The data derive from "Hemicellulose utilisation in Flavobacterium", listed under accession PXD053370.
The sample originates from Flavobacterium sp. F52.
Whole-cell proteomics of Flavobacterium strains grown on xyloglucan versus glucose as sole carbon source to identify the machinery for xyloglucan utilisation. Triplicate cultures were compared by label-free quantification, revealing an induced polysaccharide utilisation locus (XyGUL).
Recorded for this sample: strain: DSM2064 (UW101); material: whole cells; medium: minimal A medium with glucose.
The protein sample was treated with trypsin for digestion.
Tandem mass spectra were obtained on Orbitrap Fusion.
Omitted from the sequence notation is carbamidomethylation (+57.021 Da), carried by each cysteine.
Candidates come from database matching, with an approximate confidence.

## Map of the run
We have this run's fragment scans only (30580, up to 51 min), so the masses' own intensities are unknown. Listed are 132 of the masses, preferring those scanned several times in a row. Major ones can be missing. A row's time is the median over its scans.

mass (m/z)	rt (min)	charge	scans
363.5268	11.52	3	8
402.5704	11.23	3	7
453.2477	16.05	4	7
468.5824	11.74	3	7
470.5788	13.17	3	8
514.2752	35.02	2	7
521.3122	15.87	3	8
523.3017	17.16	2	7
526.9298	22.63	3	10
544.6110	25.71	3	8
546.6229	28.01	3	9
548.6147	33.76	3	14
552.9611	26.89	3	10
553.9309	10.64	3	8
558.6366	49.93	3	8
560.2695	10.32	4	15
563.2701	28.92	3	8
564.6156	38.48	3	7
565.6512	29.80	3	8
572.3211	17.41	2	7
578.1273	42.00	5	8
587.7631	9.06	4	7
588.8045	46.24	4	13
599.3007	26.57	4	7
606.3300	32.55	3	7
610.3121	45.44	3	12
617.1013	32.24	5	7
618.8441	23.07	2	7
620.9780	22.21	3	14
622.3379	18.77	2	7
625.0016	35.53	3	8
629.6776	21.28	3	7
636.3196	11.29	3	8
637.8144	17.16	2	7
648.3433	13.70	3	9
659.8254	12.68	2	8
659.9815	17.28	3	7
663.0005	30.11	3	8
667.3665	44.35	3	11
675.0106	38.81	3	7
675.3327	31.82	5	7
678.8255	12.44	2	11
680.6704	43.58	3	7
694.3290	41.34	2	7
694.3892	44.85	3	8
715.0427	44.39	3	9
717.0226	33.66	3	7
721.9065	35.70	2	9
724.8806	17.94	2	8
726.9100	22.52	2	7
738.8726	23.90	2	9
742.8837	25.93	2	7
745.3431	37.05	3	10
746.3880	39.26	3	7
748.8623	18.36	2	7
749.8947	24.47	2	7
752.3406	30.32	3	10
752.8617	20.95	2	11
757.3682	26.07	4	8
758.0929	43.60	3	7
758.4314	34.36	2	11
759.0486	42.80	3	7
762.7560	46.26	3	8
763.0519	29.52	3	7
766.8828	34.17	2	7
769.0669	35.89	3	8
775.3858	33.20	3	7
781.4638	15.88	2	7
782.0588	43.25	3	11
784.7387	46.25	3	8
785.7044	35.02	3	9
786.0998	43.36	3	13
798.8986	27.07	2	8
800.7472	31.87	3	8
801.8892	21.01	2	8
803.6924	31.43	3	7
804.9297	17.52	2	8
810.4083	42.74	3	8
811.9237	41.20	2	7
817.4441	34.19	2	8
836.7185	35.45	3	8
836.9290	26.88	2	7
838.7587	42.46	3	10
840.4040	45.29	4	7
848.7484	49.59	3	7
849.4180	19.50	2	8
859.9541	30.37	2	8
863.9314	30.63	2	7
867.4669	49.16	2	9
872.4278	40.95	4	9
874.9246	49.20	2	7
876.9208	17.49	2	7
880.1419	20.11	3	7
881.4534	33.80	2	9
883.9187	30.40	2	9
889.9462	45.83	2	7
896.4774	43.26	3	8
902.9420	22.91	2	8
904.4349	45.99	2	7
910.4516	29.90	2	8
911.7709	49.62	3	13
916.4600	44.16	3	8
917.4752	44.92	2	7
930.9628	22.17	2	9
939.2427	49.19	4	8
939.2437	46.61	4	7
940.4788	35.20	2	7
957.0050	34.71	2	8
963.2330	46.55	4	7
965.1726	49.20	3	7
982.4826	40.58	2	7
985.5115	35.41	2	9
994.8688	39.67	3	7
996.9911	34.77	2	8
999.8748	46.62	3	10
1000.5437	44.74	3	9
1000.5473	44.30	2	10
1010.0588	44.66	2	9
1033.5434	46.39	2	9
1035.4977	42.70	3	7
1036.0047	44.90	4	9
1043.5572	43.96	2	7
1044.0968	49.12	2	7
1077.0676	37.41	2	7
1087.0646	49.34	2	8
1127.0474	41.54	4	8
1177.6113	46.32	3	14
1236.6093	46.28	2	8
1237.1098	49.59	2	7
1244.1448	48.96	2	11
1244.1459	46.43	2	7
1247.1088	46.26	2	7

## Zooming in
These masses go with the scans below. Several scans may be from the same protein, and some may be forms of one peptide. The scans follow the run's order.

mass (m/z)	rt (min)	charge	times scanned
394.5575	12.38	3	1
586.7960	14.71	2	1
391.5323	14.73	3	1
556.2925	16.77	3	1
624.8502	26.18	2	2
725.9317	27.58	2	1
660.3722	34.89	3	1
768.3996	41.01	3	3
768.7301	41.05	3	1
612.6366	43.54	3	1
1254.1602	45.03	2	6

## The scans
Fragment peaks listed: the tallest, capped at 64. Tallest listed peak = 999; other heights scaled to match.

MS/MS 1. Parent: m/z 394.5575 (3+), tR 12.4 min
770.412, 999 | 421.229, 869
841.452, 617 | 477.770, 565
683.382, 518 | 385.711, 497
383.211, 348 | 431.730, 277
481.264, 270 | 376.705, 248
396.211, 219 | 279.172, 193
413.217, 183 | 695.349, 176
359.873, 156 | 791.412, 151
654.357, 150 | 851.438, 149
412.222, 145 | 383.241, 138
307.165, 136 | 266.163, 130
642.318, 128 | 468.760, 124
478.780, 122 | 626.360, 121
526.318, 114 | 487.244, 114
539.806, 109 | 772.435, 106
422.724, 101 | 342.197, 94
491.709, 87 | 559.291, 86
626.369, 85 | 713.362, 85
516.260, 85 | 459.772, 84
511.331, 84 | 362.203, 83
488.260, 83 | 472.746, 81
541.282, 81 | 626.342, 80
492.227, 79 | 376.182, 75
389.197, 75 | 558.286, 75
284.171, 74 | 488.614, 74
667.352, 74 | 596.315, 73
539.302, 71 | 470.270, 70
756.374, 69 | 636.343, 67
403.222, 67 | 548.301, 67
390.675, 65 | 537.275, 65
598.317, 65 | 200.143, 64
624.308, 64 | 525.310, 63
Candidates, best first:
1) NLIASGDKVHK (prob. 99%)
Protein: Bifunctional aspartokinase/homoserine dehydrogenase 1 (thrA_1, A0AAC9CX52, Flavobacterium anhuiense)
Annotated peaks: 284.171 is y2, 383.241 is y3, 511.331 is y4, 626.360 is y5, 683.382 is y6, 342.197 is y6²⁺, 770.412 is y7, 385.711 is y7²⁺, 841.452 is y8, 421.229 is y8²⁺, 477.770 is y9²⁺, 376.705 is y7-H2O²⁺, 412.222 is y8-H2O²⁺, 468.760 is y9-H2O²⁺, 525.310 is y10-H2O²⁺

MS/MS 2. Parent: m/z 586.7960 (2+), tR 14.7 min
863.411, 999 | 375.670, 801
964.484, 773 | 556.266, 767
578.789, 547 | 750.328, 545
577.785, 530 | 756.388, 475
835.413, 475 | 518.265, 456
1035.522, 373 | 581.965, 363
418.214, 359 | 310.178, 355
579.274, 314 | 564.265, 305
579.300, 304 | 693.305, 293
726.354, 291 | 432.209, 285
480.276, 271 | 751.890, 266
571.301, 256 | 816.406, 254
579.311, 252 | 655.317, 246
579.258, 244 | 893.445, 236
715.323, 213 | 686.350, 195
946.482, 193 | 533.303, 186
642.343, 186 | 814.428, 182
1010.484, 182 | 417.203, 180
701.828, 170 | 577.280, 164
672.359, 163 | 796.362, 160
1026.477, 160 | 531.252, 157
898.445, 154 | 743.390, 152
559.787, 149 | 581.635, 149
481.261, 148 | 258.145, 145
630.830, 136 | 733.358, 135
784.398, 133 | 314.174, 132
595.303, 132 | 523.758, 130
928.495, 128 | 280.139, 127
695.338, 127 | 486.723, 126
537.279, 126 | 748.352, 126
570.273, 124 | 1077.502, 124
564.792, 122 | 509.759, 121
Candidates, best first:
1) HAAHFEGIYK (prob. 99%)
Protein: Bifunctional aspartokinase/homoserine dehydrogenase 1 (thrA_1, A0AAC9CX52, Flavobacterium anhuiense)
Annotated peaks: 310.178 is y2, 480.276 is y4, 756.388 is y6, 893.445 is y7, 964.484 is y8, 1035.522 is y9, 518.265 is y9²⁺, 280.139 is b3, 417.203 is b4, 564.265 is b5, 693.305 is b6, 750.328 is b7, 375.670 is b7²⁺, 863.411 is b8, 432.209 is b8²⁺, 1026.477 is b9, 946.482 is y8-H2O, 835.413 is a8, 577.785 is prec-H2O²⁺

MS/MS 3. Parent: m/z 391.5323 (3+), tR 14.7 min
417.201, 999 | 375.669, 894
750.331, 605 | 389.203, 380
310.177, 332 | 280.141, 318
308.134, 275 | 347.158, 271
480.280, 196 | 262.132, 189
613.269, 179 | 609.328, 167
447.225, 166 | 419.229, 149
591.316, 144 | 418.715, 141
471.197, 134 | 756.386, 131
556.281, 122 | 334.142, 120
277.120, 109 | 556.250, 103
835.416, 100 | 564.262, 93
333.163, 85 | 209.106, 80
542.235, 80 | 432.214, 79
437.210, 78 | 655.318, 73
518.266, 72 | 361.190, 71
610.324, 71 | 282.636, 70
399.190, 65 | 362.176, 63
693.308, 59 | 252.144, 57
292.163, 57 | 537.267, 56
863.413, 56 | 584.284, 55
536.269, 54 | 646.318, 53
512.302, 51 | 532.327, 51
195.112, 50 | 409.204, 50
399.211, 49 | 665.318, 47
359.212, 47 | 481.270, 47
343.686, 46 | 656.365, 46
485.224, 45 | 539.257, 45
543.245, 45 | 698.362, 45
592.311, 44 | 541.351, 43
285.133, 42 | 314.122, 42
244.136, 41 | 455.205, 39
The same neutral mass as scan 2, in a different charge state and at about the same time. The peaks in common include scan 2's b7, b7²⁺, b8, b8²⁺, y2, y4, y6 and y9²⁺.
Candidates, best first:
1) HAAHFEGIYK (prob. 99%)
Protein: Bifunctional aspartokinase/homoserine dehydrogenase 1 (thrA_1, A0AAC9CX52, Flavobacterium anhuiense)
Annotated peaks: 310.177 is y2, 480.280 is y4, 609.328 is y5, 756.386 is y6, 447.225 is y7²⁺, 518.266 is y9²⁺, 209.106 is b2, 280.141 is b3, 417.201 is b4, 564.262 is b5, 282.636 is b5²⁺, 693.308 is b6, 347.158 is b6²⁺, 750.331 is b7, 375.669 is b7²⁺, 863.413 is b8, 432.214 is b8²⁺, 292.163 is y2-H2O, 591.316 is y5-H2O, 262.132 is b3-H2O, 399.190 is b4-H2O, 252.144 is a3, 389.203 is a4, 536.269 is a5, 665.318 is a6, 835.416 is a8, 277.120 is FE internal, 285.133 is HF internal, 334.142 is FEG internal, 471.197 is HFEG internal

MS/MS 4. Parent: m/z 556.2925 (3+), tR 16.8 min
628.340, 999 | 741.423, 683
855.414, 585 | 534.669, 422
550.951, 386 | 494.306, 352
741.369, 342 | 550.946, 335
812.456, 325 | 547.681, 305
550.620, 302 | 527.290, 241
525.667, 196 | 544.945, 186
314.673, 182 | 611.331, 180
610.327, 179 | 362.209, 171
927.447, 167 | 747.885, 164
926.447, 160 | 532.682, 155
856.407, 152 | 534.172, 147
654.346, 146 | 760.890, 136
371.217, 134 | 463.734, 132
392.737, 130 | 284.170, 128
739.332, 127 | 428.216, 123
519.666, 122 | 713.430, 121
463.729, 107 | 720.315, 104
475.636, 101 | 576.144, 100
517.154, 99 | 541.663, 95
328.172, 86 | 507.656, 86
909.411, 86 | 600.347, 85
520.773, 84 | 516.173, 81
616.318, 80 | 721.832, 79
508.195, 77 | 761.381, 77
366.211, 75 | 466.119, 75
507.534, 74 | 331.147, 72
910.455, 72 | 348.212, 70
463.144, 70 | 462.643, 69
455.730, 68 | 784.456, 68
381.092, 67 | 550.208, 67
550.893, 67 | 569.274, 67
Candidates, best first:
1) QRLETIANSCPIHK (prob. 99%)
Protein: OsmC family protein (NU08_4445, A0A444VSV7, Flavobacterium anhuiense)
Annotated peaks: 284.170 is y2, 494.306 is y4, 654.346 is y5, 741.369 is y6, 855.414 is y7, 428.216 is y7²⁺, 926.447 is y8, 463.729 is y8²⁺, 527.290 is b4, 628.340 is b5, 314.673 is b5²⁺, 741.423 is b6, 371.217 is b6²⁺, 812.456 is b7, 760.890 is b13²⁺, 909.411 is y8-NH3, 761.381 is y13-NH3²⁺, 610.327 is b5-H2O, 362.209 is b6-H2O²⁺, 600.347 is a5, 713.430 is a6, 550.620 is prec-NH3³⁺, 550.951 is prec-NH3³⁺ M+1, 927.447 is y8 M+1

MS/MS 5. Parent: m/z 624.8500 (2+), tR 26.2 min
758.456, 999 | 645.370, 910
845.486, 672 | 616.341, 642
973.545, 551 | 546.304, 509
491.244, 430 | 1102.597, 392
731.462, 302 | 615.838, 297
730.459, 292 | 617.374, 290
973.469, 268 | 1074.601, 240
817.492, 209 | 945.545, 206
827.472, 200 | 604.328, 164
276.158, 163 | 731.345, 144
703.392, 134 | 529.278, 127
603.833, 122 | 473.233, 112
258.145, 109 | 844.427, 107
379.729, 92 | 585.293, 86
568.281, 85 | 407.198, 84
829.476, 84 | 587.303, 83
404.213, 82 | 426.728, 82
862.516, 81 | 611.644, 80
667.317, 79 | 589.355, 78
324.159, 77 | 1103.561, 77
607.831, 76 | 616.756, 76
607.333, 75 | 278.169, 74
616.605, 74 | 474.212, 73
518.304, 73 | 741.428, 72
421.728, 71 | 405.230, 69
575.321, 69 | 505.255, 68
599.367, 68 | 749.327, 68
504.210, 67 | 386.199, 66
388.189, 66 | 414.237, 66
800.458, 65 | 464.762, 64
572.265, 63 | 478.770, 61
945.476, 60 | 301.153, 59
Candidates, best first:
1) RLFEVLSQEK (prob. 99%)
Protein: Bifunctional aspartokinase/homoserine dehydrogenase 1 (thrA_1, A0AAC9CX52, Flavobacterium anhuiense)
Annotated peaks: 276.158 is y2, 404.213 is y3, 491.244 is y4, 604.328 is y5, 703.392 is y6, 546.304 is b4, 645.370 is b5, 758.456 is b6, 379.729 is b6²⁺, 845.486 is b7, 973.545 is b8, 1102.597 is b9, 258.145 is y2-H2O, 386.199 is y3-H2O, 473.233 is y4-H2O, 474.212 is y4-NH3, 587.303 is y5-NH3, 529.278 is b4-NH3, 741.428 is b6-NH3, 827.472 is b7-H2O, 414.237 is b7-H2O²⁺, 478.770 is b8-NH3²⁺, 518.304 is a4, 617.374 is a5, 730.459 is a6, 817.492 is a7, 945.545 is a8, 615.838 is prec-H2O²⁺, 616.341 is prec-NH3²⁺
Likely interfering peptide: RGDGPTFLEMK, charge 2, m/z 625.81; its peaks: 407.198 is y3, 731.345 is b7, 844.427 is b8, 973.469 is b9

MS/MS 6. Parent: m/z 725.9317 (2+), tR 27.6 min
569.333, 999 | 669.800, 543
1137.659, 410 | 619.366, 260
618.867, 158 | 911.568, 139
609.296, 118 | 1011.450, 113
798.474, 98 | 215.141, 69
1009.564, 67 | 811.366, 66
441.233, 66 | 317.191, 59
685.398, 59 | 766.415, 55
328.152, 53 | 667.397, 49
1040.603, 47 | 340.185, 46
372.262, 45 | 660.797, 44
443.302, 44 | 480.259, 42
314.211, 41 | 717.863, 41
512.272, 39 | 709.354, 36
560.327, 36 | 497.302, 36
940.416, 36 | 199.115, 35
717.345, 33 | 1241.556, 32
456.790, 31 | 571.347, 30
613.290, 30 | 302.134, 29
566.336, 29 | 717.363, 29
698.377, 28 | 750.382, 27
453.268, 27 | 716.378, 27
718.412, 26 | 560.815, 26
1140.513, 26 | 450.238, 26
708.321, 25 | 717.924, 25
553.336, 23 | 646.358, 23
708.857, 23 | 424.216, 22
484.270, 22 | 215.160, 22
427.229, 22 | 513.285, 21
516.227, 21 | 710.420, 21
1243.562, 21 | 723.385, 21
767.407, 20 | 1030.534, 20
Candidates, best first:
1) TIVPEIINQAPKK (prob. 99%)
Annotated peaks: 372.262 is y3, 443.302 is y4, 571.347 is y5, 685.398 is y6, 798.474 is y7, 911.568 is y8, 1040.603 is y9, 1137.659 is y10, 569.333 is y10²⁺, 618.867 is y11²⁺, 215.141 is b2, 314.211 is b3, 560.327 is y10-H2O²⁺, 560.815 is y10-NH3²⁺, 340.185 is PEI internal, 427.229 is INQA internal, 453.268 is PEII internal

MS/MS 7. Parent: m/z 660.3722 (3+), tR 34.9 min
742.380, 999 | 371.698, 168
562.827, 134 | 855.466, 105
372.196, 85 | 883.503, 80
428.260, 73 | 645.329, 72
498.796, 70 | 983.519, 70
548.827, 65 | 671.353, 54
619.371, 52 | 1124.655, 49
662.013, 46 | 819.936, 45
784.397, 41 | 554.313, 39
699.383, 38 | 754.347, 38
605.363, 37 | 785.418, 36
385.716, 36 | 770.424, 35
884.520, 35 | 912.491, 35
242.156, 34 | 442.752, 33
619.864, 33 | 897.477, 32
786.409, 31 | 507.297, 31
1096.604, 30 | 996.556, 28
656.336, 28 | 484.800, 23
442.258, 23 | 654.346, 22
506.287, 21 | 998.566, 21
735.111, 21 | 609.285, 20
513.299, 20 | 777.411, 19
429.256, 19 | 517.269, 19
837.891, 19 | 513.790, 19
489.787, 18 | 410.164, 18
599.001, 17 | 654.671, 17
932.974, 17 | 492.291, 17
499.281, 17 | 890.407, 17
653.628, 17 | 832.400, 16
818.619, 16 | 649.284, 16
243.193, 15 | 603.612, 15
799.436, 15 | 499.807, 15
Candidates, best first:
1) VLKPGGM[Oxidation]AILQIPQDLNR (prob. 98%)
Annotated peaks: 517.269 is y4, 645.329 is y5, 742.380 is y6, 371.698 is y6²⁺, 855.466 is y7, 983.519 is y8, 1096.604 is y9, 605.363 is y10²⁺, 819.936 is y15²⁺, 699.383 is b7, 770.424 is b8, 385.716 is b8²⁺, 883.503 is b9, 442.258 is b9²⁺, 498.796 is b10²⁺, 1124.655 is b11, 562.827 is b11²⁺, 619.371 is b12²⁺, 489.787 is b10-H2O²⁺, 554.313 is b11-NH3²⁺

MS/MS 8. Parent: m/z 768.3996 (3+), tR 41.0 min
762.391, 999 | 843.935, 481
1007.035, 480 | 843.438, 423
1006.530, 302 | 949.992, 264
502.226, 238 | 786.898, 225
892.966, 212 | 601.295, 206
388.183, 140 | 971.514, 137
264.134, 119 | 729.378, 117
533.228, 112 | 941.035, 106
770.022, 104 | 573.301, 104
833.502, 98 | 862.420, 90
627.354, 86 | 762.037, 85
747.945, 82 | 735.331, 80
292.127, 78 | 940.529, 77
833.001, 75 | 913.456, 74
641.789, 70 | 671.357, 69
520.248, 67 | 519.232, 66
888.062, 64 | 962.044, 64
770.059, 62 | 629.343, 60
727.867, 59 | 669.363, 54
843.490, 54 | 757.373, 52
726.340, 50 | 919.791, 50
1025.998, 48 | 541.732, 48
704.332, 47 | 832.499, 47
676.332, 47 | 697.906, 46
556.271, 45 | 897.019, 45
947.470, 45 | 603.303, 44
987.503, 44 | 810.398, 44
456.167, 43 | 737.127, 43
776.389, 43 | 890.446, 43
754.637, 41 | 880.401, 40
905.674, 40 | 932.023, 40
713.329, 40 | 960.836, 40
Candidates, best first:
1) QYLNVLDAETGKPIWEDAIK (prob. 90%)
Annotated peaks: 971.514 is y8, 629.343 is y11²⁺, 729.378 is y13²⁺, 786.898 is y14²⁺, 843.438 is y15²⁺, 892.966 is y16²⁺, 949.992 is y17²⁺, 1006.530 is y18²⁺, 671.357 is y18³⁺, 292.127 is b2, 388.183 is b3-NH3, 502.226 is b4-NH3, 601.295 is b5-NH3, 264.134 is a2, 762.391 is prec-H2O³⁺, 843.935 is y15²⁺ M+1, 1007.035 is y18²⁺ M+1

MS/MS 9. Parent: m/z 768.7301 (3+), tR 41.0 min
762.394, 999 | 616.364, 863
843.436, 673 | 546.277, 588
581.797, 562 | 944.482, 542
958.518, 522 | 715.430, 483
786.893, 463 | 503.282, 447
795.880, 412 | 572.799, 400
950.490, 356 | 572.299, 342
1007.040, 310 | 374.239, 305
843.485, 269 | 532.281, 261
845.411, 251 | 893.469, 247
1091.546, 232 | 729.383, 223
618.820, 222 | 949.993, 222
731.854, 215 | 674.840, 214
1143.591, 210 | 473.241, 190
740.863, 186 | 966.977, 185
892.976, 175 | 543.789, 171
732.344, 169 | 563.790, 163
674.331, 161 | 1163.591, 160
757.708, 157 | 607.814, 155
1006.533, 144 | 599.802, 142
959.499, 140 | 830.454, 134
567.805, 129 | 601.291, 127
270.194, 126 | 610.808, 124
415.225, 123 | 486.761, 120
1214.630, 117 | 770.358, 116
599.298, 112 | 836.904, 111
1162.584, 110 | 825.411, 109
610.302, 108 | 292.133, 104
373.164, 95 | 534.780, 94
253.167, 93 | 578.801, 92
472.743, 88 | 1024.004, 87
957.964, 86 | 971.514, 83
Against scan 8, the neutral mass is about 0.99 Da heavier. Shared peaks include scan 8's b2, y8, y13²⁺, y14²⁺, y15²⁺ and y16²⁺. Moved by the same mass, divided by the ion's charge: scan 8's y17²⁺ to 950.490, y18²⁺ to 1007.040.
Candidates, best first:
1) QYLN[Deamidated]VLDAETGKPIWEDAIK (prob. 55%)
2) Q[Deamidated]YLNVLDAETGKPIWEDAIK (prob. 20%)
3) QYLNVLDAETGKPIWEDAIK at M+1 (prob. 10%)
4) other (prob. 15%)
Annotated peaks under the best match: 971.514 is y8, 729.383 is y13²⁺, 786.893 is y14²⁺, 843.436 is y15²⁺, 892.976 is y16²⁺, 950.490 is y17²⁺, 1007.040 is y18²⁺, 292.133 is b2, 601.291 is b5-H2O

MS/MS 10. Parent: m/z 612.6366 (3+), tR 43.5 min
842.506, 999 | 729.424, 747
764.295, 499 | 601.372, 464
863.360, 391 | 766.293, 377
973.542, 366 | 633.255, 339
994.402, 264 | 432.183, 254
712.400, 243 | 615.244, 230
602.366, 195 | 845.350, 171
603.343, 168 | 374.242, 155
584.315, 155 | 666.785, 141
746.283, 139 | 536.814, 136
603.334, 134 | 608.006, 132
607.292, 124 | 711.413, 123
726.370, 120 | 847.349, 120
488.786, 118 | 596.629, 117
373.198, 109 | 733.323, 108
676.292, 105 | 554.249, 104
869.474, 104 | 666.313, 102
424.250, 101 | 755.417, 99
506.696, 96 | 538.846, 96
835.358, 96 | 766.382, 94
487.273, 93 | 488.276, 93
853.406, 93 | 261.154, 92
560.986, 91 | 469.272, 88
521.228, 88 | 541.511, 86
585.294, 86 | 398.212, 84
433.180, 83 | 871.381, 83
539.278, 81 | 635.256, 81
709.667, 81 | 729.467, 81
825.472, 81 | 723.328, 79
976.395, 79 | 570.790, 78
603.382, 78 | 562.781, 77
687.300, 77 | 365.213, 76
Candidates, best first:
1) EKDEMMVMLQNLINK (prob. 99%)
Annotated peaks: 261.154 is y2, 374.242 is y3, 601.372 is y5, 729.424 is y6, 365.213 is y6²⁺, 842.506 is y7, 973.542 is y8, 487.273 is y8²⁺, 536.814 is y9²⁺, 633.255 is b5, 764.295 is b6, 863.360 is b7, 432.183 is b7²⁺, 994.402 is b8, 554.249 is b9²⁺, 712.400 is y6-NH3, 825.472 is y7-NH3, 615.244 is b5-H2O, 746.283 is b6-H2O, 845.350 is b7-H2O, 976.395 is b8-H2O, 666.785 is b11-NH3²⁺, 723.328 is b12-NH3²⁺, 469.272 is LQNL internal

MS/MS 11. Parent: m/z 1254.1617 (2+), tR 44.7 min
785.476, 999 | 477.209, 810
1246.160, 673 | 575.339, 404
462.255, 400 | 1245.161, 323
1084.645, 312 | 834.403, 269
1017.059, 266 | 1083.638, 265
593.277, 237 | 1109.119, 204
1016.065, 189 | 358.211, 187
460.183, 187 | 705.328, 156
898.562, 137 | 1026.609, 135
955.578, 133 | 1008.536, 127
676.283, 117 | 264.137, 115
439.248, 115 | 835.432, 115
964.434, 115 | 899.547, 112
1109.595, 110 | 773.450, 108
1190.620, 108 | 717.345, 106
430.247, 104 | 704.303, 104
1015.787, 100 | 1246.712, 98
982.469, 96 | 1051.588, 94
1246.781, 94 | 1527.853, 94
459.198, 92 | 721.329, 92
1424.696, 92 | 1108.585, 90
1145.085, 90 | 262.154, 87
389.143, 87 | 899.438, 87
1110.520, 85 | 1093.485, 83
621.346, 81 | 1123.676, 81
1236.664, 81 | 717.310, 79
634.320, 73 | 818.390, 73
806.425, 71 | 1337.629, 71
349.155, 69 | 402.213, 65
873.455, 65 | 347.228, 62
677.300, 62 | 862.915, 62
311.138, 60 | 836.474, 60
Candidates, best first:
1) QYNAPFLFETNVGAGLPIIDTVK (prob. 99%)
Protein: Bifunctional aspartokinase/homoserine dehydrogenase 1 (thrA_1, A0AAC9CX52, Flavobacterium anhuiense)
Annotated peaks: 347.228 is y3, 462.255 is y4, 575.339 is y5, 785.476 is y7, 898.562 is y8, 955.578 is y9, 1026.609 is y10, 1083.638 is y11, 1016.065 is y19²⁺, 1051.588 is y20²⁺, 1108.585 is y21²⁺, 477.209 is b4, 721.329 is b6, 834.403 is b7, 1110.520 is b9, 1424.696 is b12, 389.143 is b3-NH3, 459.198 is b4-H2O, 460.183 is b4-NH3, 704.303 is b6-NH3, 1093.485 is b9-NH3, 264.137 is a2, 1245.161 is prec-H2O²⁺, 358.211 is PFL internal, 634.320 is PFLFE internal, 1084.645 is y11 M+1

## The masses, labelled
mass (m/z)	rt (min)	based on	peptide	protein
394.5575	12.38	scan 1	NLIASGDKVHK	Bifunctional aspartokinase/homoserine dehydrogenase 1 (A0AAC9CX52)
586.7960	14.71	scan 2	HAAHFEGIYK	Bifunctional aspartokinase/homoserine dehydrogenase 1 (A0AAC9CX52)
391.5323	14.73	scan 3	HAAHFEGIYK	Bifunctional aspartokinase/homoserine dehydrogenase 1 (A0AAC9CX52)
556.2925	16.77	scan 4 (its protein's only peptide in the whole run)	QRLETIANSCPIHK	OsmC family protein (A0A444VSV7) (rests on one peptide)
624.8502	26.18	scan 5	RLFEVLSQEK	Bifunctional aspartokinase/homoserine dehydrogenase 1 (A0AAC9CX52)
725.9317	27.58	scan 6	TIVPEIINQAPKK	-
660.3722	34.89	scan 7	VLKPGGM[Oxidation]AILQIPQDLNR	-
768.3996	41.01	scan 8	QYLNVLDAETGKPIWEDAIK	-
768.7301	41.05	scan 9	QYLN[Deamidated]VLDAETGKPIWEDAIK (modification uncertain)	-
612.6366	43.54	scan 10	EKDEMMVMLQNLINK	-
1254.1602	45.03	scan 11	QYNAPFLFETNVGAGLPIIDTVK	Bifunctional aspartokinase/homoserine dehydrogenase 1 (A0AAC9CX52)

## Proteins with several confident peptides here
- Scans 1, 2, 3, 5 and 11: 4 peptides of Bifunctional aspartokinase/homoserine dehydrogenase 1 (thrA_1, A0AAC9CX52, Flavobacterium anhuiense). These scans cover residues 333-342, 598-631 and 725-734 of its 815 residues.